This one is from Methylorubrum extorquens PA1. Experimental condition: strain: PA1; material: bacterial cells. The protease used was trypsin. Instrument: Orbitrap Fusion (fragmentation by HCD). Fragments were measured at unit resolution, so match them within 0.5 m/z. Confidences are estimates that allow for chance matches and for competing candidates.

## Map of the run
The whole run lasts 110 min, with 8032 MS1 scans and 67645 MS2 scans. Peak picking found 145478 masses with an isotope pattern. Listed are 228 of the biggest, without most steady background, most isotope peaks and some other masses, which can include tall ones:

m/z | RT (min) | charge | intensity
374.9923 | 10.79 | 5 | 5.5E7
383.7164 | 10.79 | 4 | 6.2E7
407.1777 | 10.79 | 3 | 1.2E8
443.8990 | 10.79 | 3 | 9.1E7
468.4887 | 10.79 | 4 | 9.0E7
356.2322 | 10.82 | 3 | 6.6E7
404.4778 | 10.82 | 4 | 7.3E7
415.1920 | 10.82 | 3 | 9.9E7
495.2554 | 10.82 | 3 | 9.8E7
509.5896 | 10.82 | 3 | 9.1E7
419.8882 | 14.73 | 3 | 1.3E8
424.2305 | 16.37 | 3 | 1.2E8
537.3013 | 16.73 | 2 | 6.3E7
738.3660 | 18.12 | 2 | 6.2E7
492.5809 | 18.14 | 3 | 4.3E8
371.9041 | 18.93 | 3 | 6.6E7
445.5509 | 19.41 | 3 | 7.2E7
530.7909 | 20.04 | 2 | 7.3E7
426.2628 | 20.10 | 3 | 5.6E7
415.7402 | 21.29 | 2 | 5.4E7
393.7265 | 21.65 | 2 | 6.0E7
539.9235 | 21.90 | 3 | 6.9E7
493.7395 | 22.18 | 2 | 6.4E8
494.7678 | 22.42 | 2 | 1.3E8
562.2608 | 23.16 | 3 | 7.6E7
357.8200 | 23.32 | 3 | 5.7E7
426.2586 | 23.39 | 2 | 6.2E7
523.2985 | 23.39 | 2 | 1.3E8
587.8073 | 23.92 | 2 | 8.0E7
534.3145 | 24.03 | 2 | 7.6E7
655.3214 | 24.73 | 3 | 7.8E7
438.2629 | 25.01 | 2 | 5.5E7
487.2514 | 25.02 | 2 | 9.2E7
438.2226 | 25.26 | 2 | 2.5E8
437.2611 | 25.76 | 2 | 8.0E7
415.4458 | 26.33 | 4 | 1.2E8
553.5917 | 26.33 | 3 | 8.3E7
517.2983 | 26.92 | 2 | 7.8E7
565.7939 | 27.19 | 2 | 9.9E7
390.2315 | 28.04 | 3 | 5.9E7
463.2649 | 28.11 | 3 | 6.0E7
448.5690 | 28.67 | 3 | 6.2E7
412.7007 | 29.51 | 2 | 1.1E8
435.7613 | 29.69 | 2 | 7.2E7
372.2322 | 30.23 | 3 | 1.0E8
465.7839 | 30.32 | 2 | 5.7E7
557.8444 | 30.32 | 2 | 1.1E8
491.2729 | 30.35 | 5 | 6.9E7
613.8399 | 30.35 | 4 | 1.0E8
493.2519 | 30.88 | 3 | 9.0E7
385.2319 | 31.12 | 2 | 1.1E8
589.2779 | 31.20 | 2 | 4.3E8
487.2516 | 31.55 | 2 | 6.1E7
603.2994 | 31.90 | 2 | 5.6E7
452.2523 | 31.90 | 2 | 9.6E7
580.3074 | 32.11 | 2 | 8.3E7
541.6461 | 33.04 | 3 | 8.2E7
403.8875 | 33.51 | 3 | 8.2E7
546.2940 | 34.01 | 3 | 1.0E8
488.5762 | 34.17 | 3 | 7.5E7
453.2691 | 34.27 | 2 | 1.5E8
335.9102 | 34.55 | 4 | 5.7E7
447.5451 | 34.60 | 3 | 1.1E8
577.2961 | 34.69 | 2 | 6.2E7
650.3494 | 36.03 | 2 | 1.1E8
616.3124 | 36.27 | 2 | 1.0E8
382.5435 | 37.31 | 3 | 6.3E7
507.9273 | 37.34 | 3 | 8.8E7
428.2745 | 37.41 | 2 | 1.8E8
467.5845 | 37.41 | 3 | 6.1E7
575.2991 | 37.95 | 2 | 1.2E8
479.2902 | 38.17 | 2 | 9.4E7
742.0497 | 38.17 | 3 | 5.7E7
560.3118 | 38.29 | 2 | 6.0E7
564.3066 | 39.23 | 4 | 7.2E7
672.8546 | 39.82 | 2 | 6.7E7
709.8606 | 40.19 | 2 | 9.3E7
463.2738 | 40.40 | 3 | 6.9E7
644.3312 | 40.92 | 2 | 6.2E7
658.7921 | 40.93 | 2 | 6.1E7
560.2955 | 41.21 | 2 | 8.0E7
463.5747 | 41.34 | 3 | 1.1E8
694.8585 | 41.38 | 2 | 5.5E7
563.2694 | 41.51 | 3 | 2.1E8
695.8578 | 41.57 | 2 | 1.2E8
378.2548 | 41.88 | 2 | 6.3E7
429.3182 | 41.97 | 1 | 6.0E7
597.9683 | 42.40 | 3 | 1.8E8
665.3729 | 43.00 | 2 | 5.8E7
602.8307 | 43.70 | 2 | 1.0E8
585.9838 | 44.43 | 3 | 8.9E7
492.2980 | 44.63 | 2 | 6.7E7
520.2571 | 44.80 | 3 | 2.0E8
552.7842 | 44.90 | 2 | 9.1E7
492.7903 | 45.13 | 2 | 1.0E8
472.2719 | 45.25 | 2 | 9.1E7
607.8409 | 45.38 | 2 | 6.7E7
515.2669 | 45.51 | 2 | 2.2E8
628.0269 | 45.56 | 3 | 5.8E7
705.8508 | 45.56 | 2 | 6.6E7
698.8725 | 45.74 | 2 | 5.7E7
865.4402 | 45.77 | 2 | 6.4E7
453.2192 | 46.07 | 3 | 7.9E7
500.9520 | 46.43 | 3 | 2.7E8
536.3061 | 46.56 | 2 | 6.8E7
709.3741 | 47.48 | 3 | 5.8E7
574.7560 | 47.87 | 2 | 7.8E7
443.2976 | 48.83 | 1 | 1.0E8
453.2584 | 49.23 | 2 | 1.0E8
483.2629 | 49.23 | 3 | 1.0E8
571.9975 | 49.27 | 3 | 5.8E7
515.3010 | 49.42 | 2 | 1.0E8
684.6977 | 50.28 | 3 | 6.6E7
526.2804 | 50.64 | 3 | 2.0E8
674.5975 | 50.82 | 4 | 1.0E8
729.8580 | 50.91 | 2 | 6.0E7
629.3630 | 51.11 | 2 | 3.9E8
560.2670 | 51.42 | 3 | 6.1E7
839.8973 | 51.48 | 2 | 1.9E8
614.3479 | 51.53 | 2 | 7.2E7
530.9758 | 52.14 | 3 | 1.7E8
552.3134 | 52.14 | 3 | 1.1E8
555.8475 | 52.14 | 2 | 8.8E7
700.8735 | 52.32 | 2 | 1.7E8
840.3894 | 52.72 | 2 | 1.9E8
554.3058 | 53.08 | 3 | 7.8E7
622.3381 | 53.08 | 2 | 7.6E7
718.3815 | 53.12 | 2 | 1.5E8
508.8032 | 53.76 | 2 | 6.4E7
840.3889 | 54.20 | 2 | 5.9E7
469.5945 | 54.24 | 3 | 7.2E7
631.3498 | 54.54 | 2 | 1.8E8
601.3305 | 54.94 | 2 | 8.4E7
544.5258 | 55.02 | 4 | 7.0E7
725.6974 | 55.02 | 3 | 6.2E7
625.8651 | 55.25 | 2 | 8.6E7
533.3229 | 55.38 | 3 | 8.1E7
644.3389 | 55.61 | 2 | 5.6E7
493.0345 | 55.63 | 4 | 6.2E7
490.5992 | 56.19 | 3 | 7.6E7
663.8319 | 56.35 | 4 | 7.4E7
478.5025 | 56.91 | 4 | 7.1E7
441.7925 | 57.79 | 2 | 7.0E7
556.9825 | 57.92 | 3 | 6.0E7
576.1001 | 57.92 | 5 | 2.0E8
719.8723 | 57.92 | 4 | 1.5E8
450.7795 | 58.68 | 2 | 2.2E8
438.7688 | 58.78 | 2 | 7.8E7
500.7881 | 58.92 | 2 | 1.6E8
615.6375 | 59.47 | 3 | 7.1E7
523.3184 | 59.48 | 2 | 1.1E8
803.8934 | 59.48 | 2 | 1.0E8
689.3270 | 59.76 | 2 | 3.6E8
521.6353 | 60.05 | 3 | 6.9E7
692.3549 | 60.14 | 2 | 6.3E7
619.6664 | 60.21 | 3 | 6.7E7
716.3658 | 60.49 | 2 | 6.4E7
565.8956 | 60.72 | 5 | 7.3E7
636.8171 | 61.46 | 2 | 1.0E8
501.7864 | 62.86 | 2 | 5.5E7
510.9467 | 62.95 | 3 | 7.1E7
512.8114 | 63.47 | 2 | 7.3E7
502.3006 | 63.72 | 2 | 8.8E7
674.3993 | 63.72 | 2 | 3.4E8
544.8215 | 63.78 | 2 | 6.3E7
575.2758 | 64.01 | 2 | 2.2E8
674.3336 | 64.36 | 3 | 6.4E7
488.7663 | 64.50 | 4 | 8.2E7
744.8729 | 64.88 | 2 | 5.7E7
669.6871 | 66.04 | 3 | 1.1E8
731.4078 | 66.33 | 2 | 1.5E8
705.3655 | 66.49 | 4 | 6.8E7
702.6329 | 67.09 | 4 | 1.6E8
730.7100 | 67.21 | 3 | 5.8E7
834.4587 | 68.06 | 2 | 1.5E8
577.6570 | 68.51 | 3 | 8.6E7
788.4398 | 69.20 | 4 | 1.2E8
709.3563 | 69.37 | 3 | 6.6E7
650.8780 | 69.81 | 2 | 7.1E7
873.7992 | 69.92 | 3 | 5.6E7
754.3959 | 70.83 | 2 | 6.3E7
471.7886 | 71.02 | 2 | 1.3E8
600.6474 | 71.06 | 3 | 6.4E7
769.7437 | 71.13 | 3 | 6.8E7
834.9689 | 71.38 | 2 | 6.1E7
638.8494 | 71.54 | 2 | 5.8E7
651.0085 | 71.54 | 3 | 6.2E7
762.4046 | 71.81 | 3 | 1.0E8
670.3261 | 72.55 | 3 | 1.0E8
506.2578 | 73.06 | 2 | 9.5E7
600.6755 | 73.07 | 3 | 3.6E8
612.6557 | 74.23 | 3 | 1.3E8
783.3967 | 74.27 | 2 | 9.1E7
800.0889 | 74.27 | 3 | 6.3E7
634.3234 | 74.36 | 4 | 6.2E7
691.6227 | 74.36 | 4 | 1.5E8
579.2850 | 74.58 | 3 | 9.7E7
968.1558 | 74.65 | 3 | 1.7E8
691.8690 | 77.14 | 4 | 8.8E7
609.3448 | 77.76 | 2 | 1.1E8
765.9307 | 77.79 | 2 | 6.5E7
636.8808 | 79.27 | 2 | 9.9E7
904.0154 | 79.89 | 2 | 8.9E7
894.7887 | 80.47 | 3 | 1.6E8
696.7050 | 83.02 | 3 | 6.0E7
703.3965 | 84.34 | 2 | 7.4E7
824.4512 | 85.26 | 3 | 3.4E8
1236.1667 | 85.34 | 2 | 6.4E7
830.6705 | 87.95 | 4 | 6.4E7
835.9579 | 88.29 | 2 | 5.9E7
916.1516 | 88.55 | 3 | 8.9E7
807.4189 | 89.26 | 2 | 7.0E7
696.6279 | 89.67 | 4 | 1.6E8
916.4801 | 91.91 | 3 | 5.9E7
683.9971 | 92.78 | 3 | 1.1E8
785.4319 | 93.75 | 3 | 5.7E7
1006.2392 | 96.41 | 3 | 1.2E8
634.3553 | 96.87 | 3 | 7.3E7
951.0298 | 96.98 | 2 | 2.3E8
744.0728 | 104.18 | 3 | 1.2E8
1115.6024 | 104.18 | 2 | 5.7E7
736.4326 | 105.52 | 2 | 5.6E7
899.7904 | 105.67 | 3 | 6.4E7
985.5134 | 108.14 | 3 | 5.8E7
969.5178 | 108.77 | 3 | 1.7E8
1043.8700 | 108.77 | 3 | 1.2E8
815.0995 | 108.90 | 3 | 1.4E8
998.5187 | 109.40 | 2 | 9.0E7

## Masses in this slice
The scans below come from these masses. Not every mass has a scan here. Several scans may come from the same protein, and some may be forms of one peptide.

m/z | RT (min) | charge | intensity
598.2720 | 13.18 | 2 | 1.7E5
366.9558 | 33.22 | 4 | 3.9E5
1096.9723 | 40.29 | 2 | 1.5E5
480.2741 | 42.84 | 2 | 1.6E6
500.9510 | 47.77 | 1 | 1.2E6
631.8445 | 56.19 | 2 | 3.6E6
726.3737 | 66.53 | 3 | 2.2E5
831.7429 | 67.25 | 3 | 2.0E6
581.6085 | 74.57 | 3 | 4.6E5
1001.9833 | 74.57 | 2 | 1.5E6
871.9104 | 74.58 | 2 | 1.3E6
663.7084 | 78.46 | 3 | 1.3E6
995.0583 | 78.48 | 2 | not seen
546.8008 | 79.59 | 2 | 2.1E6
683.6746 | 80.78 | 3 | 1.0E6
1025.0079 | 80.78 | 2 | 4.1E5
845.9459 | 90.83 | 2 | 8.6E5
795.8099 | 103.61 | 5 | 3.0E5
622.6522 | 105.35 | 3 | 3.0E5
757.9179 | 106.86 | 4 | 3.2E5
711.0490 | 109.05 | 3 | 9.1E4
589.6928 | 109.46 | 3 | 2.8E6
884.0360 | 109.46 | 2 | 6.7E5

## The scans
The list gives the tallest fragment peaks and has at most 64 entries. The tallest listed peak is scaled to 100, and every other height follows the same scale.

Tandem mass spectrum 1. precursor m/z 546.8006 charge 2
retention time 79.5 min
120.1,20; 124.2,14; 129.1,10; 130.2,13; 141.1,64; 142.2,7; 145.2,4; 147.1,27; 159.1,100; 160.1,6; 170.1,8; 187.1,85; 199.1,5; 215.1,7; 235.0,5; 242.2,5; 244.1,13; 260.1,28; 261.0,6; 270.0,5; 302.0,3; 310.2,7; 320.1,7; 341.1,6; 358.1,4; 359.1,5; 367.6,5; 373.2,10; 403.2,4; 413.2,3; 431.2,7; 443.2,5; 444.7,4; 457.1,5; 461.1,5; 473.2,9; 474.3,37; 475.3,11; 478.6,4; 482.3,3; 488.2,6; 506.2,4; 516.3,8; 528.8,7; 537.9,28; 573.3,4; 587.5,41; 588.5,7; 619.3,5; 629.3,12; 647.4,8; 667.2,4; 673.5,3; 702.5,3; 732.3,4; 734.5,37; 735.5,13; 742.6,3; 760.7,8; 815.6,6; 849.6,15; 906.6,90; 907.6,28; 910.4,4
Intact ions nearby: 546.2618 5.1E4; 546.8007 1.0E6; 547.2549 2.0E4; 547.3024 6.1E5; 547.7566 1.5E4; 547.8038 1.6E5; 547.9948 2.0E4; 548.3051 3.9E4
Peak labels:
ion	m/z
y1 +K	147.1
y2 +L	260.1
y3 +L	373.2
y4 +T	474.3
y5 +L	587.5
y6 +F	734.5
y7 +D	849.6
y8 +G	906.6
b2 +GE	187.1
b3 +G	244.1
b4 +D	359.1
b5 +F	506.2
b6 +L	619.3
y1-H2O	129.1
y1-NH3	130.2
y2-H2O	242.2
b4-H2O	341.1
b5-H2O	488.2
a2	159.1
parent-H2O^2+	537.9
imm. F	120.1
y4 isotope	475.3
y5 isotope	588.5
y6 isotope	735.5
y8 isotope	907.6
Interpretation: GEGDFLTLLK
Match probability: 99%
Source protein: Adenylosuccinate lyase (KEC54_04990, A0AAX3WLQ6, Methylorubrum extorquens)

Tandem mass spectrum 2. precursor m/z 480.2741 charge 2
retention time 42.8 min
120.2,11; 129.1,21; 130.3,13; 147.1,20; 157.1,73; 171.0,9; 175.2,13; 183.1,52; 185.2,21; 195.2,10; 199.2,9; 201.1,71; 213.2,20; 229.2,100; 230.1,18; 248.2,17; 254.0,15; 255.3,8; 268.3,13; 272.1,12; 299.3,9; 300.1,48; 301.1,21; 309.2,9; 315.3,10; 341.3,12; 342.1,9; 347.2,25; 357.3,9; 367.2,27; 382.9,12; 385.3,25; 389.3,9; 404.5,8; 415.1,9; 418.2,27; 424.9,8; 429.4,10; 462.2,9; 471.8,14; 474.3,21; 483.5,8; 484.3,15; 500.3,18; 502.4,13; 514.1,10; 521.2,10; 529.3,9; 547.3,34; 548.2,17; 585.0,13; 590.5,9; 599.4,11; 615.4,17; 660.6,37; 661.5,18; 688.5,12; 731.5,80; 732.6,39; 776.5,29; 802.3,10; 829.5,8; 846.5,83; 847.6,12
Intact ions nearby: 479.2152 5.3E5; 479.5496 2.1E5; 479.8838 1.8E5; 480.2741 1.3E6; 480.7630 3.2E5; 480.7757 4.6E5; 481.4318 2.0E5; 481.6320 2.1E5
Peak labels:
ion	m/z
y1 +K	147.1
y2 +T	248.2
y3 +V	347.2
y4 +A	418.2
y5 +E	547.3
y6 +I	660.6
y7 +A	731.5
y8 +D	846.5
b2 +ID	229.2
b3 +A	300.1
y1-H2O	129.1
y5-H2O	529.3
y8-NH3	829.5
a2	201.1
a3	272.1
y6 isotope	661.5
y7 isotope	732.6
y8 isotope	847.6
Interpretation: IDAIEAVTK
Match probability: 99%
Source protein: Adenylosuccinate lyase (KEC54_04990, A0AAX3WLQ6, Methylorubrum extorquens)

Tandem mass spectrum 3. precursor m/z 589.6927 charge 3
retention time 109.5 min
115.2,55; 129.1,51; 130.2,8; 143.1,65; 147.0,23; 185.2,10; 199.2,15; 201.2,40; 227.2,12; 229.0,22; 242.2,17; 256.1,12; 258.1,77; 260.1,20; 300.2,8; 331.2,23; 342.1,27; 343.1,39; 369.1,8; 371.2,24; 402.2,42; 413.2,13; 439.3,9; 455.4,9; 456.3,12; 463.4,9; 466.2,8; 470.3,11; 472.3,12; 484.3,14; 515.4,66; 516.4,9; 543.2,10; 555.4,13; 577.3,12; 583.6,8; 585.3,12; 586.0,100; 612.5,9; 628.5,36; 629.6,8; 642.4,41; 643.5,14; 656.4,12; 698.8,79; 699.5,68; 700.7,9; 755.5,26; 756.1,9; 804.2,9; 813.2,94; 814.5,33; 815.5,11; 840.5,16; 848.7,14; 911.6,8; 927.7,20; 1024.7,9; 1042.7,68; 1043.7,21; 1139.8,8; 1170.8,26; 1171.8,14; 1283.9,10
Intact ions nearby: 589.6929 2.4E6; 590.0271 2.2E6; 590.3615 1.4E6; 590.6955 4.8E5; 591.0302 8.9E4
Peak labels:
ion	m/z
y1 +K	147.0
y2 +L	260.1
y3 +A	331.2
y4 +A	402.2
y5 +L	515.4
y6 +L	628.5
y7 +A	699.5
y8 +D	814.5
y9 +L	927.7
y10 +D	1042.7
y11 +K	1170.8
y11^2+	586.0
y12 +I	1283.9
y12^2+	642.4
y13^2+ +L	698.8
y14^2+ +I	755.5
y15^2+ +D	813.2
y16^2+ +A	848.7
b2 +AA	143.1
b3 +D	258.1
b4 +I	371.2
b5 +L	484.3
b8 +IKD	840.5
b11 +LDA	1139.8
y1-H2O	129.1
y2-H2O	242.2
y9-H2O^2+	455.4
y10-H2O	1024.7
y15-H2O^2+	804.2
b5-H2O	466.2
a2	115.2
y5 isotope	516.4
y6 isotope	629.6
y7 isotope	700.7
y8 isotope	815.5
y10 isotope	1043.7
y11 isotope	1171.8
Interpretation: AADILIKDLDALLAALK
Match probability: 99%
Source protein: Adenylosuccinate lyase (KEC54_04990, A0AAX3WLQ6, Methylorubrum extorquens)

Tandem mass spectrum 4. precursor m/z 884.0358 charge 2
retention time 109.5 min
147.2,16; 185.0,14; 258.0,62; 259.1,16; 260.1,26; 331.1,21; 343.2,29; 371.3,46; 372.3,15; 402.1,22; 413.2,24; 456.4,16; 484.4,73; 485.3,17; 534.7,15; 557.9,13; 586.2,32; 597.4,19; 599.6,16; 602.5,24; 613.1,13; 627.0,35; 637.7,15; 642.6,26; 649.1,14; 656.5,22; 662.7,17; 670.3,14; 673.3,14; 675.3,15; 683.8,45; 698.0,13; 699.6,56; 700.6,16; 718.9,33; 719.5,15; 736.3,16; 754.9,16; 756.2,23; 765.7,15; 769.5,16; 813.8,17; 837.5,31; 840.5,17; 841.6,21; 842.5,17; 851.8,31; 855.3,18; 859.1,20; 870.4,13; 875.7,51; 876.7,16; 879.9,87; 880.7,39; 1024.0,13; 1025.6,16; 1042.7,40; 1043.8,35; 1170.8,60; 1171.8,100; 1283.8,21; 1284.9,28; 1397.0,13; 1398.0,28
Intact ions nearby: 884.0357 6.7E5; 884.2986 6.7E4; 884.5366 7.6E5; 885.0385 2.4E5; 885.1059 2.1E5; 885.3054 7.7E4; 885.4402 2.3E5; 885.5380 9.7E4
The same neutral mass as scan 3, at another charge and at about the same time. Shared peaks include scan 3's b8, y1, y7, y10, y11, y11^2+, y12 and y12^2+.
Peak labels:
ion	m/z
y1 +K	147.2
y7	699.6
y10 +DLD	1042.7
y11 +K	1170.8
y11^2+	586.2
y12 +I	1283.8
y12^2+	642.6
y13 +L	1397.0
b3 +AAD	258.0
b4 +I	371.3
b5 +L	484.4
b6 +I	597.4
b8 +KD	840.5
b12^2+	627.0
y10-NH3	1025.6
a4	343.2
a5	456.4
b4 isotope	372.3
b5 isotope	485.3
y7 isotope	700.6
Interpretation: AADILIKDLDALLAALK
Match probability: 99%
Source protein: Adenylosuccinate lyase (KEC54_04990, A0AAX3WLQ6, Methylorubrum extorquens)

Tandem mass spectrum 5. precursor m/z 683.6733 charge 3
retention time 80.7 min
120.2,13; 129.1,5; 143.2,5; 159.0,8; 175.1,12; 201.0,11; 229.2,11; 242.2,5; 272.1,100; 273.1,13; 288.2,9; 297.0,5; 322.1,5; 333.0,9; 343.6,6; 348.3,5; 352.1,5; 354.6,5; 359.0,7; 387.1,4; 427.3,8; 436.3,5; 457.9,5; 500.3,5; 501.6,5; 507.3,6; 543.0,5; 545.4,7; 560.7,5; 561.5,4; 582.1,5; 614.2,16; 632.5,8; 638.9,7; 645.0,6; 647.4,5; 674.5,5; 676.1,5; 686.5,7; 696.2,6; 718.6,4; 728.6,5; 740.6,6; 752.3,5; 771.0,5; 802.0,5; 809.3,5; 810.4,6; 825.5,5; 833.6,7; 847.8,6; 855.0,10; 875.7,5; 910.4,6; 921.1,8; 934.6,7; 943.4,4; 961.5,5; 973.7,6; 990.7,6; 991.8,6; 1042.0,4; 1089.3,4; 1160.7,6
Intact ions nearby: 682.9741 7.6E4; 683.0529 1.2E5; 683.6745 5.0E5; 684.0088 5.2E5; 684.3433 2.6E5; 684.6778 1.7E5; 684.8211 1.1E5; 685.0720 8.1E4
Peak labels:
ion	m/z
y1 +R	175.1
y2 +P	272.1
y3 +D	387.1
y4 +I	500.3
y9	990.7
y10^2+ +V	545.4
y11 +A	1160.7
b2 +EV	229.2
b6	632.5
a2 or b4^2+	201.0
y5 or b6-H2O	614.2
imm. F	120.2
Interpretation: EVATC[Carbamidomethyl]AISGAVGTFANIDPR
Match probability: 99%
Source protein: Adenylosuccinate lyase (KEC54_04990, A0AAX3WLQ6, Methylorubrum extorquens)

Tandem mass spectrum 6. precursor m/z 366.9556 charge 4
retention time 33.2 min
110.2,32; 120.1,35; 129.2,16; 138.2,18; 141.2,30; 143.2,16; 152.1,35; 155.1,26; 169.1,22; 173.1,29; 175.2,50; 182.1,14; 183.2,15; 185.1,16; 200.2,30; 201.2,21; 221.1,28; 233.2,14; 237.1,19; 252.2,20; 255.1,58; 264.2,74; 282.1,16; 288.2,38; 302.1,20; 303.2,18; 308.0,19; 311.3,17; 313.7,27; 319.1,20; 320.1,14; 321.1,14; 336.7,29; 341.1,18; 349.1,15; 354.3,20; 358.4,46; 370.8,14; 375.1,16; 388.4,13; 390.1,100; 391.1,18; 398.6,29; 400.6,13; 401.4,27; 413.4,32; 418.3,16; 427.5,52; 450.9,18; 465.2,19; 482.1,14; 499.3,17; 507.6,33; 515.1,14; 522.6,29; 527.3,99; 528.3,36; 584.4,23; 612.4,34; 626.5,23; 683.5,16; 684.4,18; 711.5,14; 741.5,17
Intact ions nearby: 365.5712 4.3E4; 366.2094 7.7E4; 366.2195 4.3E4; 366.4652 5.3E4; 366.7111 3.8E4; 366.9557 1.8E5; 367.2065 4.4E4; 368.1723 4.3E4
Peak labels:
ion	m/z
y1 +R	175.2
y2^2+ +Q	152.1
y3 +S	390.1
y4 +H	527.3
y4^2+	264.2
y5 +V	626.5
y8^2+ +GGL	427.5
y11^3+ +DRL	413.4
b4	499.3
b5 +L	612.4
a2	200.2
imm. H	110.2
y3 isotope	391.1
y4 isotope	528.3
Interpretation: NLDRLGGLVHSQR
Match probability: 99%
Source protein: Adenylosuccinate lyase (KEC54_04990, A0AAX3WLQ6, Methylorubrum extorquens)

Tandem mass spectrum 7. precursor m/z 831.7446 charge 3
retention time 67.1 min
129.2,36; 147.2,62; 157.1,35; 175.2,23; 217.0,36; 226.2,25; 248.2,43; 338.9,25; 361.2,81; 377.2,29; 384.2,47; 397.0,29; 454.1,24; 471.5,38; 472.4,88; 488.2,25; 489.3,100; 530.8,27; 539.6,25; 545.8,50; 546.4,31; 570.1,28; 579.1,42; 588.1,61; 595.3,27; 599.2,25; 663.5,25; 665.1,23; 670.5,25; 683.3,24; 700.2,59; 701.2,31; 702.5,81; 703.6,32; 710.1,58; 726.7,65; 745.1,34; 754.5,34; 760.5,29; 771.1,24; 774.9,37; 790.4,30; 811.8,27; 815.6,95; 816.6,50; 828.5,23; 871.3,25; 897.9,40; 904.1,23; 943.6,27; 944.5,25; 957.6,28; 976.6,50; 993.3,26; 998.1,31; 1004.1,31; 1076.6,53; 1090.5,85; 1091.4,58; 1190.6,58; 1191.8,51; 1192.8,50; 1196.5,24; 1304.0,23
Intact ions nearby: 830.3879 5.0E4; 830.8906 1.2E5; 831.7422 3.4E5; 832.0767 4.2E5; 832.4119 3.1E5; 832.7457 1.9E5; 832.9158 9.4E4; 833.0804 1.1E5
Peak labels:
ion	m/z
y1 +K	147.2
y2 +T	248.2
y3 +L	361.2
y4 +Q	489.3
y6 +NV	702.5
y7 +L	815.6
y9 +TC[Carbamidomethyl]	1076.6
y16^2+	897.9
b3 +FVH	384.2
b10	1090.5
b10^2+	545.8
b11^2+ +V	595.3
y1-H2O	129.2
b6-NH3	683.3
b8-NH3	871.3
b9^2+ or y8^2+	488.2
y8-H2O or b9-H2O	957.6
y6 isotope	703.6
y7 isotope	816.6
b10 isotope	1091.4
Interpretation: FVHQGMTSSDVLDTC[Carbamidomethyl]LNVQLTK
Match probability: 99%
Source protein: Adenylosuccinate lyase (KEC54_04990, A0AAX3WLQ6, Methylorubrum extorquens)

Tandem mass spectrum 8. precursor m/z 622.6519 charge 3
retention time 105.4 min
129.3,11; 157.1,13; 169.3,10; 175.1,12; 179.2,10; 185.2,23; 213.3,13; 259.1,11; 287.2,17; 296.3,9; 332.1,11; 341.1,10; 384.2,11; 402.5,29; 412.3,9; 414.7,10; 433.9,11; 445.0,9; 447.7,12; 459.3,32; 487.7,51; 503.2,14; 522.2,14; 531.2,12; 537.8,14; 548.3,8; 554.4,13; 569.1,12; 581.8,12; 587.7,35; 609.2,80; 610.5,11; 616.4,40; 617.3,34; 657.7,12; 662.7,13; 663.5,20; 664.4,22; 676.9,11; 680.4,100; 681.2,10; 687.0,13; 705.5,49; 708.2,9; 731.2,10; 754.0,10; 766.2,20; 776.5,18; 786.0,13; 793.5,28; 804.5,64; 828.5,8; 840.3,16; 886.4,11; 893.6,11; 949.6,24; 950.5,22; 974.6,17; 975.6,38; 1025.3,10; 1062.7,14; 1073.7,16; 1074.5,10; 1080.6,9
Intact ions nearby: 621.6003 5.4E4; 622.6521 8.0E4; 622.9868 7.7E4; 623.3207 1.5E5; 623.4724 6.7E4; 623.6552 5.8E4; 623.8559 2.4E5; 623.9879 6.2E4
Peak labels:
ion	m/z
y1 +R	175.1
y4 +SME	522.2
y5 +S	609.2
y6 +A	680.4
y7 +I	793.5
y9 +GV	949.6
y10 +L	1062.7
y11^2+ +V	581.8
b6	705.5
b7 +V	804.5
b8^2+ +L	459.3
b9 +G	974.6
b9^2+	487.7
b10 +V	1073.7
b10^2+	537.8
y2-NH3	287.2
y7-NH3 or a7	776.5
y6 isotope	681.2
b10 isotope	1074.5
Interpretation: HAMFFAVLGVIASSMER
Match probability: 99%
Source protein: Adenylosuccinate lyase (KEC54_04990, A0AAX3WLQ6, Methylorubrum extorquens)

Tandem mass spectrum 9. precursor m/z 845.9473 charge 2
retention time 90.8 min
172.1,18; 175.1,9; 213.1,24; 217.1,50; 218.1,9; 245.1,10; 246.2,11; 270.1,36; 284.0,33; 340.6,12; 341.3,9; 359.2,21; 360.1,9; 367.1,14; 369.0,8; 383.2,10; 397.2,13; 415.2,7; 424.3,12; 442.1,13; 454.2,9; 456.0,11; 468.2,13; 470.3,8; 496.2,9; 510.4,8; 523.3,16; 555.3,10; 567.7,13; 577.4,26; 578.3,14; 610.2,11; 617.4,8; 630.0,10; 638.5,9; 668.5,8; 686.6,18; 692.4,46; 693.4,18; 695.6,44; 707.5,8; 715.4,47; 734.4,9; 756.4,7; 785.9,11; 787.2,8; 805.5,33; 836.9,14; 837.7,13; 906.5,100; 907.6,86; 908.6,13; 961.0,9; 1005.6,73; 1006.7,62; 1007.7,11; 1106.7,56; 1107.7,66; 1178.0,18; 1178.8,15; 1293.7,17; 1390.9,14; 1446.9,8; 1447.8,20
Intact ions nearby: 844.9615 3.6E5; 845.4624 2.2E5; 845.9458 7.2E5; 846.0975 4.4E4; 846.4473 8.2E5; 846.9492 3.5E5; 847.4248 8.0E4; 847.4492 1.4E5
Peak labels:
ion	m/z
y1 +R	175.1
y2 +A	246.2
y3 +L	359.2
y5 +FA	577.4
y6 +D	692.4
y7 +L	805.5
y8 +T	906.5
y9 +V	1005.6
y10 +T	1106.7
y13^2+ +PDA	695.6
y14 +G	1446.9
b2 +MI	245.1
y3-H2O	341.3
b5-H2O	496.2
b7-H2O	668.5
a2	217.1
parent-H2O^2+	836.9
y6 isotope	693.4
Interpretation: MIGPDATVTLDFALAR
Match probability: 99%
Source protein: Adenylosuccinate lyase (KEC54_04990, A0AAX3WLQ6, Methylorubrum extorquens)

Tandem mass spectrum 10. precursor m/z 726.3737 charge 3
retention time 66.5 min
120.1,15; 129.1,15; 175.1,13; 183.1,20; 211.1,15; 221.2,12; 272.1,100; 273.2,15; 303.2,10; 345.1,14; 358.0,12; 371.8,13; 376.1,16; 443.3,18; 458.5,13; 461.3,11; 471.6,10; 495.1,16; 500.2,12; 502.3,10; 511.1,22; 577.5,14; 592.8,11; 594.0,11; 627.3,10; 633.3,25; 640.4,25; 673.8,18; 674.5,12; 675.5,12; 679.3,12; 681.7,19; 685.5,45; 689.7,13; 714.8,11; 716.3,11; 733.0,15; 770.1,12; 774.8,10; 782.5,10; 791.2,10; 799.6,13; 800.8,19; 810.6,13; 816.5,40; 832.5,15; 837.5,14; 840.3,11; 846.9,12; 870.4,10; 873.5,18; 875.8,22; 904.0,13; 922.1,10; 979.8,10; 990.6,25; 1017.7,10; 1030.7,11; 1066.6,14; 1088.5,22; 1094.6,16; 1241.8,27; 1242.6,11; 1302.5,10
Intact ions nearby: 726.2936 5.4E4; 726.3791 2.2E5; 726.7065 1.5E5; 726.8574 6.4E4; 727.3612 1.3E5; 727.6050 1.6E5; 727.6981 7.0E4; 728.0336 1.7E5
Relative to scan 5, this peptide measures about 128.10 Da heavier. Shared peaks include that scan's y1, y2, y4 and y9.
Peak labels:
ion	m/z
y1 +R	175.1
y2 +P	272.1
y4 +ID	500.2
y6 +AN	685.5
y7 +F	832.5
y9 +GT	990.6
y17^2+	875.8
b8	873.5
b10 +SG	1017.7
b11 +A	1088.5
b14^2+ +VGT	673.8
b16^2+ +FA	782.5
imm. F	120.1
Interpretation: KEVATC[Carbamidomethyl]AISGAVGTFANIDPR
Match probability: 99%
Source protein: Adenylosuccinate lyase (KEC54_04990, A0AAX3WLQ6, Methylorubrum extorquens)

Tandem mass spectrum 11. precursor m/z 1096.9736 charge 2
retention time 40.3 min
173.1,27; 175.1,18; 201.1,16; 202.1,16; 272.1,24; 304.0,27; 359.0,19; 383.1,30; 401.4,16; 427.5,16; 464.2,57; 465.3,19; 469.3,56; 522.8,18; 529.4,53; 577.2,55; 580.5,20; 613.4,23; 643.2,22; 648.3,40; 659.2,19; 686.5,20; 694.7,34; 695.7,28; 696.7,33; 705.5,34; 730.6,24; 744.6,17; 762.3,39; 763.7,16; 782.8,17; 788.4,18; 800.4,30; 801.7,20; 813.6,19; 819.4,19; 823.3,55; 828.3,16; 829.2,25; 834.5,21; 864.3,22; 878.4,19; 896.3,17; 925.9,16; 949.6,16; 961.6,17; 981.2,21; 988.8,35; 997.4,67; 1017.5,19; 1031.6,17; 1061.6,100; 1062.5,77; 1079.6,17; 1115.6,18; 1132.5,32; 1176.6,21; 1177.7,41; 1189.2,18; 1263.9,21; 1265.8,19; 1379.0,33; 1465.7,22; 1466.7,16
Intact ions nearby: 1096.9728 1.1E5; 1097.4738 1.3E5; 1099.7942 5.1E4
Peak labels:
ion	m/z
y1 +R	175.1
y2 +E	304.0
y3 +C[Carbamidomethyl]	464.2
y4 +L	577.2
y5 +A	648.3
y6 +N	762.3
y9 +PTT	1061.6
y10 +D	1176.6
y18^2+	997.4
b2 +AE	201.1
b10	1017.5
b11 +D	1132.5
a2	173.1
a3	272.1
a8	788.4
y3 isotope	465.3
y9 isotope	1062.5
Interpretation: AEVGDEQSNSDPTTNALC[Carbamidomethyl]ER
Match probability: 99%
Source protein: Low specificity L-threonine aldolase (BK022_13365, A0A1S1P6N1, Methylorubrum extorquens)

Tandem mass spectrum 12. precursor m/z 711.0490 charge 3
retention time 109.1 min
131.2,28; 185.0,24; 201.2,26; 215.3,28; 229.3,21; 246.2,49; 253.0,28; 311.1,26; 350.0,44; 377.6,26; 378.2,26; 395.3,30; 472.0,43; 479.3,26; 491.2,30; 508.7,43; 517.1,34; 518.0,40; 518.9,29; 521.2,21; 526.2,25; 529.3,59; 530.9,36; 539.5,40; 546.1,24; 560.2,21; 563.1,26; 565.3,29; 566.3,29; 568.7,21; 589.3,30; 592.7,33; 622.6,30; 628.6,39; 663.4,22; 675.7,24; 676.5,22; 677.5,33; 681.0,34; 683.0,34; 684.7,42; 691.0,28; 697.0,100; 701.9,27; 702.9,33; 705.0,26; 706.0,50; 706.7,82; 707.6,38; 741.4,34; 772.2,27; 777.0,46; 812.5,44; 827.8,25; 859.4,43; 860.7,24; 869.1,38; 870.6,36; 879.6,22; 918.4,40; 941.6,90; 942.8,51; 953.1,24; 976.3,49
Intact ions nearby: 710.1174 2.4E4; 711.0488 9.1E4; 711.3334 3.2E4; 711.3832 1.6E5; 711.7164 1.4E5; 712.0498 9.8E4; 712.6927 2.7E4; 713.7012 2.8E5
Peak labels:
ion	m/z
y2 +AR	246.2
y5 +GPE	529.3
y6 +V	628.6
y7 +I	741.4
y8 +E	870.6
y9 +A	941.6
y14^2+	777.0
y15^2+ +A	812.5
y16^2+ +I	869.1
y17^2+ +V	918.4
y18^2+ +D	976.3
b3 +[Carbamyl]-HDV	395.3
b9^2+	539.5
y2-NH3	229.3
b11-H2O^2+	622.6
y9 isotope	942.8
Interpretation: [Carbamyl]-HDVIAFLTHLAEIVGPEAR
Match probability: 70%
Source protein: Adenylosuccinate lyase (KEC54_04990, A0AAX3WLQ6, Methylorubrum extorquens), if the peptide is right

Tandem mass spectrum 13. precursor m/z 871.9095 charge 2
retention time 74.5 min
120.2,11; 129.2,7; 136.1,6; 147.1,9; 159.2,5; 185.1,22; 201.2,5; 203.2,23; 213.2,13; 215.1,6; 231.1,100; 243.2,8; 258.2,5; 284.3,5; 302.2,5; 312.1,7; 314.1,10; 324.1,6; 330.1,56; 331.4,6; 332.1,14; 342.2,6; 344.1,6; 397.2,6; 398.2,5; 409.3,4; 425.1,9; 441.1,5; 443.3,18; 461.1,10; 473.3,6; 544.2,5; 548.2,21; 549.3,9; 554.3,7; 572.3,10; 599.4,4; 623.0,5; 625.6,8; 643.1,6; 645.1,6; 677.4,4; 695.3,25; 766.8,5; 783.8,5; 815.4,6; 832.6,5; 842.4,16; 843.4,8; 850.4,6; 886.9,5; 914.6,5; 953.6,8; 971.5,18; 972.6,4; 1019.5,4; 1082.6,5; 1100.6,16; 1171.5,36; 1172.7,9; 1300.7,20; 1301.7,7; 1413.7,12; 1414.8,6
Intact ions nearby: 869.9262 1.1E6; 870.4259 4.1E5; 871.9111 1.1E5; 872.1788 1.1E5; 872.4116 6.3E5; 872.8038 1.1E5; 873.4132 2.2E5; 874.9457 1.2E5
Peak labels:
ion	m/z
y1 +K	147.1
y3 +GQ	332.1
y4 +E	461.1
y5 +S	548.2
y6 +F	695.3
y7 +F	842.4
y8 +E	971.5
y9 +E	1100.6
y10 +A	1171.5
y11 +E	1300.7
y12 +L	1413.7
b2 +TE	231.1
b3 +V	330.1
b4 +L	443.3
b5 +E	572.3
y2-NH3	258.2
y3-H2O	314.1
y6-H2O	677.4
b2-H2O	213.2
b3-H2O	312.1
b5-H2O	554.3
a2	203.2
a3	302.2
a5	544.2
imm. F	120.2
y5 isotope	549.3
y7 isotope	843.4
y8 isotope	972.6
y10 isotope	1172.7
y11 isotope	1301.7
y12 isotope	1414.8
Interpretation: TEVLEAEEFFSEGQK
Match probability: 99%
Source protein: Adenylosuccinate lyase (KEC54_04990, A0AAX3WLQ6, Methylorubrum extorquens)

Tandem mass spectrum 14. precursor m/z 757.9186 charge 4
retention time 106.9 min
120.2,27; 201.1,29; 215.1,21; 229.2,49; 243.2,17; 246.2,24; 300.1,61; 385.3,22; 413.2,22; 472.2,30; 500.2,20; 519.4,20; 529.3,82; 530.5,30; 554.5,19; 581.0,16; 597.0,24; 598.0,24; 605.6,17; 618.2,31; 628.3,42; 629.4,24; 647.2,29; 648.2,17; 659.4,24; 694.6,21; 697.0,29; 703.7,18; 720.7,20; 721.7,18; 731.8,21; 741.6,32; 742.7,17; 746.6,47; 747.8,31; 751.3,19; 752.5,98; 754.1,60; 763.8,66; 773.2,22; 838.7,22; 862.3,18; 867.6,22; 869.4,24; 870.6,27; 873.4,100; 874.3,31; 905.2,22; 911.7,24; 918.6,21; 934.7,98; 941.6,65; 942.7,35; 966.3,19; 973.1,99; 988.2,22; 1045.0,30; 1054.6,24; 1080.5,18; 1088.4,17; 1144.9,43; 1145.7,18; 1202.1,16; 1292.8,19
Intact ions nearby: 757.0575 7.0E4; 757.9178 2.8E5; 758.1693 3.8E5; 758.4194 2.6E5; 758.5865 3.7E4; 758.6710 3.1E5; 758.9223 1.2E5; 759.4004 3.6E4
Peak labels:
ion	m/z
y2 +AR	246.2
y4 +PE	472.2
y5 +G	529.3
y6 +V	628.3
y7 +I	741.6
y8 +E	870.6
y10 +LA	1054.6
y17^2+	918.6
y21^3+	773.2
y26^3+	934.7
b2 +ID	229.2
b3 +A	300.1
b4 +I	413.2
b18^2+	988.2
b18^3+	659.4
b20^2+ +LA	1080.5
b20^3+	720.7
b21^2+ +E	1144.9
b21^3+	763.8
a2	201.1
a4	385.3
b12^2+ or y12^2+	647.2
y19^3+ or b19^3+	697.0
b13^2+ or y13^2+	703.7
y16^2+ or b16^2+	869.4
y9 or b9	941.6
y19^2+ or b19^2+	1045.0
y12 or b12	1292.8
imm. F	120.2
y7 isotope	742.7
Interpretation: IDAIEAVTKHDVIAFLTHLAEIVGPEAR
Match probability: 99%
Source protein: Adenylosuccinate lyase (KEC54_04990, A0AAX3WLQ6, Methylorubrum extorquens)

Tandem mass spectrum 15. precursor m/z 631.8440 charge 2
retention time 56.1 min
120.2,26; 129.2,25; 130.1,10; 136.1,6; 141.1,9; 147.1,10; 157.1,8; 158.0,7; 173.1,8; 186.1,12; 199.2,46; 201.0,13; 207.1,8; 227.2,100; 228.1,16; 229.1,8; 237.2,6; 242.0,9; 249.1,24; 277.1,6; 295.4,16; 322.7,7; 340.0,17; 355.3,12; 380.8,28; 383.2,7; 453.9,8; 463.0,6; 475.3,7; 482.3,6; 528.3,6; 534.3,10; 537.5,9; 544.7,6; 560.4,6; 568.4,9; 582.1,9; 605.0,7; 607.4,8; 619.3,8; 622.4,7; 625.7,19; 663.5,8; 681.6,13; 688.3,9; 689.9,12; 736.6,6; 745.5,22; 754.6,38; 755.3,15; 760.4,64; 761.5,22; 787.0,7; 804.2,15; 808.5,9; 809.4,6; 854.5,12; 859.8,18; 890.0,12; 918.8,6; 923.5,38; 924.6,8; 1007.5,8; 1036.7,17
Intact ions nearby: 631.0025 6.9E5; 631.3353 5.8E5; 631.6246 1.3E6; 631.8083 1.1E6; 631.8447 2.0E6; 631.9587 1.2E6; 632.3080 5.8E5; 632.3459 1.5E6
Peak labels:
ion	m/z
y1 +K	147.1
y4 +QMQ	534.3
y5 +E	663.5
y6 +P	760.4
y6^2+	380.8
y7 +Y	923.5
y8 +I	1036.7
b2 +LL	227.2
y1-H2O	129.2
a2	199.2
a4	475.3
imm. Y	136.1
y6 isotope	761.5
y7 isotope	924.6
Interpretation: LLIYPEQMQK
Match probability: 99%
Source protein: Adenylosuccinate lyase (KEC54_04990, A0AAX3WLQ6, Methylorubrum extorquens)

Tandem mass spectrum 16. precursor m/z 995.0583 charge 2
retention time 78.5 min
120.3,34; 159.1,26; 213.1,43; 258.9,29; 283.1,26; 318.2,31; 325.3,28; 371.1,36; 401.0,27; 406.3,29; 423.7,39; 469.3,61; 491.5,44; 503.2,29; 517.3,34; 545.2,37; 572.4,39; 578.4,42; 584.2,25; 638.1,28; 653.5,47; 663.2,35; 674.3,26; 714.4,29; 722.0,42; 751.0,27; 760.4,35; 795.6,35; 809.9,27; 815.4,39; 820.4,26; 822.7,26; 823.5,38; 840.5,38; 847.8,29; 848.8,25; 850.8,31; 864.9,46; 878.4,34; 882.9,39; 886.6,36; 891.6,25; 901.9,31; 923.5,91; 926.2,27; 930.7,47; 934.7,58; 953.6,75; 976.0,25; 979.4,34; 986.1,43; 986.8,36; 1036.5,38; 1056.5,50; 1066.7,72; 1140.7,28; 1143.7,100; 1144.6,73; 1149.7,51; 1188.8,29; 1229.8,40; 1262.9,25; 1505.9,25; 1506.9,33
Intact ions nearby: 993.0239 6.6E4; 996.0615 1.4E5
Compared with scan 15, the neutral mass is about 726.43 Da heavier. The peaks in common include that scan's y5, y6, y7 and y8. Moved by the same mass: that scan's b2 to 953.6 (b9 here).
Peak labels:
ion	m/z
y3 +MQK	406.3
y5 +EQ	663.2
y6 +P	760.4
y7 +Y	923.5
y8 +I	1036.5
y9 +L	1149.7
y10 +L	1262.9
y12 +DK	1505.9
y13^2+ +I	809.9
b4	371.1
b8	840.5
b9 +L	953.6
b10 +I	1066.7
b11 +Y	1229.8
b8-H2O	822.7
parent-H2O^2+	986.1
Interpretation: LTGVIDKLLIYPEQMQK
Match probability: 99%
Source protein: Adenylosuccinate lyase (KEC54_04990, A0AAX3WLQ6, Methylorubrum extorquens)

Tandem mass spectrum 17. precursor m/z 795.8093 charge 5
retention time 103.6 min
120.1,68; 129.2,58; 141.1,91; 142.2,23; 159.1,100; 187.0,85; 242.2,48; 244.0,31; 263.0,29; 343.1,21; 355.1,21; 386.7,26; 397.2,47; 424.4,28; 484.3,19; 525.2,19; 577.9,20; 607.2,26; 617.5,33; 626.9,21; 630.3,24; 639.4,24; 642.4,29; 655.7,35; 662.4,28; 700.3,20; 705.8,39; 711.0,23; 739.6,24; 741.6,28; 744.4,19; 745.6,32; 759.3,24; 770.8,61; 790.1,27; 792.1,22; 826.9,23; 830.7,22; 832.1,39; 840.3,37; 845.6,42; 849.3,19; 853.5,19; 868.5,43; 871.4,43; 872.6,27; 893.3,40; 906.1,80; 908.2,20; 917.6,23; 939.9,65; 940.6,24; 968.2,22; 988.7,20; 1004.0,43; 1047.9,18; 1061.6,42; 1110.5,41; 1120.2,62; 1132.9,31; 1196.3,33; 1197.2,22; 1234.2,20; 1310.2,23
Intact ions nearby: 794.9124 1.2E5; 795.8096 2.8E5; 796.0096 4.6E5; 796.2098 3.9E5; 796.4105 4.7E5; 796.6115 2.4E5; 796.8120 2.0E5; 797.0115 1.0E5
Peak labels:
ion	m/z
y3 +HLK	397.2
y5 +GY	617.5
y7 +DL	845.6
y11^2+	705.8
y21^3+	830.7
y23^3+ +PE	906.1
y25^3+ +AD	968.2
b2 +GE	187.0
b3 +G	244.0
b20^3+	700.3
y1-H2O	129.2
y2-H2O	242.2
a2	159.1
imm. F	120.1
Interpretation: GEGDFLTLLKADPEVTAVLKPEQIEEC[Carbamidomethyl]FDLGYHLK
Match probability: 90%
Source protein: Adenylosuccinate lyase (KEC54_04990, A0AAX3WLQ6, Methylorubrum extorquens)

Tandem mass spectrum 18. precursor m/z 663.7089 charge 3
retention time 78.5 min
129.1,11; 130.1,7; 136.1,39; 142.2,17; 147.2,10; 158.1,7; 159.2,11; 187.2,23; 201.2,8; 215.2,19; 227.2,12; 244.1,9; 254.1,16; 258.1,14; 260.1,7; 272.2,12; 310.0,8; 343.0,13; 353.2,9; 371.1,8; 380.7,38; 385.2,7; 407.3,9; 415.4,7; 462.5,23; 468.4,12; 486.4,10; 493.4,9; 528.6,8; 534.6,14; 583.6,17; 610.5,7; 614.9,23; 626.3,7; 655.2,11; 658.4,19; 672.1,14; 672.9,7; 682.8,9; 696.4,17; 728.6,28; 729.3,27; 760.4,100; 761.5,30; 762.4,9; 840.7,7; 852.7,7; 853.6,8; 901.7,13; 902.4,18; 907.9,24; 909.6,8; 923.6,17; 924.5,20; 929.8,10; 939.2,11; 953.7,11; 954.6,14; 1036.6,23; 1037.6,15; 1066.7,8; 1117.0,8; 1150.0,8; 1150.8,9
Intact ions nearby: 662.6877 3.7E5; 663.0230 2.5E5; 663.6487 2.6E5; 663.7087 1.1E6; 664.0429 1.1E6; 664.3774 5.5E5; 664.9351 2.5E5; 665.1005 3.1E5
Same neutral mass as scan 16, at another charge and at about the same time. Shared peaks include scan 16's b8, b9, b10, y6, y7 and y8.
Peak labels:
ion	m/z
y1 +K	147.2
y6	760.4
y6^2+	380.7
y7 +Y	923.6
y7^2+	462.5
y8 +I	1036.6
y16^3+	626.3
b2 +LT	215.2
b3 +G	272.2
b8	840.7
b9 +L	953.7
b10 +I	1066.7
b13^2+ +YPE	728.6
b9-H2O^2+	468.4
b12-H2O^2+	655.2
a2	187.2
imm. Y	136.1
y6 isotope	761.5
y8 isotope	1037.6
Interpretation: LTGVIDKLLIYPEQMQK
Match probability: 99%
Source protein: Adenylosuccinate lyase (KEC54_04990, A0AAX3WLQ6, Methylorubrum extorquens)

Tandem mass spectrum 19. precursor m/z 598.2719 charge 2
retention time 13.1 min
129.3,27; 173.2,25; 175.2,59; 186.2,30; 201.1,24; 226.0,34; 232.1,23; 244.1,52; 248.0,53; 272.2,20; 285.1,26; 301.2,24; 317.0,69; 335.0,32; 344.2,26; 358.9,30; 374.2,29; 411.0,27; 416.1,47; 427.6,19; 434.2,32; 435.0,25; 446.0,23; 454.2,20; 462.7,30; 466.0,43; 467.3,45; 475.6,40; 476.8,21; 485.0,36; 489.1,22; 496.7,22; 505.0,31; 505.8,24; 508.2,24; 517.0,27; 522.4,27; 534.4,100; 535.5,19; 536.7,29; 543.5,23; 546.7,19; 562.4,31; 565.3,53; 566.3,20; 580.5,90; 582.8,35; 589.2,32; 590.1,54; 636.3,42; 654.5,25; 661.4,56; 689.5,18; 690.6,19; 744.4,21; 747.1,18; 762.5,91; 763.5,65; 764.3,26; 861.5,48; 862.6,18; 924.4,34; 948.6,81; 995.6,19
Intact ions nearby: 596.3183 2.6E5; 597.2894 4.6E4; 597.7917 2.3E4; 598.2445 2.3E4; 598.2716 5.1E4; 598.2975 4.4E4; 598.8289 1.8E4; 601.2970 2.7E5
Peak labels:
ion	m/z
y1 +R	175.2
y3 +AQ	374.2
y4 +D	489.1
y6 +AT	661.4
y7 +T	762.5
y8 +V	861.5
y9 +S	948.6
b2 +SC[Carbamidomethyl]	248.0
b3 +S	335.0
b4 +V	434.2
y2-H2O	285.1
y7-H2O	744.4
b3-H2O	317.0
b4-H2O	416.1
parent-H2O^2+	589.2
y8 isotope	862.6
Interpretation: SC[Carbamidomethyl]SVTATDAQR
Match probability: 99%
Source protein: Uncharacterized protein (KEC54_16385, A0AAX3W9Q2, Methylorubrum extorquens)

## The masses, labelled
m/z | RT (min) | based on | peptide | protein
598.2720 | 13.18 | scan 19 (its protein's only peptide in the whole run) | SC[Carbamidomethyl]SVTATDAQR | Uncharacterized protein (A0AAX3W9Q2) (rests on one peptide)
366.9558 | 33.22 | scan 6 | NLDRLGGLVHSQR | Adenylosuccinate lyase (A0AAX3WLQ6)
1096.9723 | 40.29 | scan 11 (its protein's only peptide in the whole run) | AEVGDEQSNSDPTTNALC[Carbamidomethyl]ER | Low specificity L-threonine aldolase (A0A1S1P6N1) (rests on one peptide)
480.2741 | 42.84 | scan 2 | IDAIEAVTK | Adenylosuccinate lyase (A0AAX3WLQ6)
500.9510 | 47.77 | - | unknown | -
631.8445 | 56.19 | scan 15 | LLIYPEQMQK | Adenylosuccinate lyase (A0AAX3WLQ6)
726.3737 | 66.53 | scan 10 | KEVATC[Carbamidomethyl]AISGAVGTFANIDPR | Adenylosuccinate lyase (A0AAX3WLQ6)
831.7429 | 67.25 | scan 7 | FVHQGMTSSDVLDTC[Carbamidomethyl]LNVQLTK | Adenylosuccinate lyase (A0AAX3WLQ6)
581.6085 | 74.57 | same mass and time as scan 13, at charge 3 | TEVLEAEEFFSEGQK | Adenylosuccinate lyase (A0AAX3WLQ6)
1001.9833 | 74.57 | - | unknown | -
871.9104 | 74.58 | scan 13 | TEVLEAEEFFSEGQK | Adenylosuccinate lyase (A0AAX3WLQ6)
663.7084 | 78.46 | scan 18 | LTGVIDKLLIYPEQMQK | Adenylosuccinate lyase (A0AAX3WLQ6)
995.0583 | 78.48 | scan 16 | LTGVIDKLLIYPEQMQK | Adenylosuccinate lyase (A0AAX3WLQ6)
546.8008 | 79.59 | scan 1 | GEGDFLTLLK | Adenylosuccinate lyase (A0AAX3WLQ6)
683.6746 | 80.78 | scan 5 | EVATC[Carbamidomethyl]AISGAVGTFANIDPR | Adenylosuccinate lyase (A0AAX3WLQ6)
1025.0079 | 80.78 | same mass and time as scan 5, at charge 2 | EVATC[Carbamidomethyl]AISGAVGTFANIDPR | Adenylosuccinate lyase (A0AAX3WLQ6)
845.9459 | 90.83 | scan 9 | MIGPDATVTLDFALAR | Adenylosuccinate lyase (A0AAX3WLQ6)
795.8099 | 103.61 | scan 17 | GEGDFLTLLKADPEVTAVLKPEQIEEC[Carbamidomethyl]FDLGYHLK | Adenylosuccinate lyase (A0AAX3WLQ6)
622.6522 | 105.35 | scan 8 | HAMFFAVLGVIASSMER | Adenylosuccinate lyase (A0AAX3WLQ6)
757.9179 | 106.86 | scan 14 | IDAIEAVTKHDVIAFLTHLAEIVGPEAR | Adenylosuccinate lyase (A0AAX3WLQ6)
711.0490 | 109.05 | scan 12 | [Carbamyl]-HDVIAFLTHLAEIVGPEAR (uncertain) | Adenylosuccinate lyase (A0AAX3WLQ6), if the peptide is right
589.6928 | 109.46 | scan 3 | AADILIKDLDALLAALK | Adenylosuccinate lyase (A0AAX3WLQ6)
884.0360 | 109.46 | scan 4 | AADILIKDLDALLAALK | Adenylosuccinate lyase (A0AAX3WLQ6)

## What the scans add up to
- Scans 1, 2, 3, 4, 5, 6, 7, 8, 9, 10, 13, 14, 15, 16, 17 and 18: 14 peptides of Adenylosuccinate lyase (KEC54_04990, A0AAX3WLQ6, Methylorubrum extorquens). These scans cover residues 62-128, 176-196, 222-238, 249-263, 314-359 and 388-422 of its 435 residues. Scan 12 may belong here too.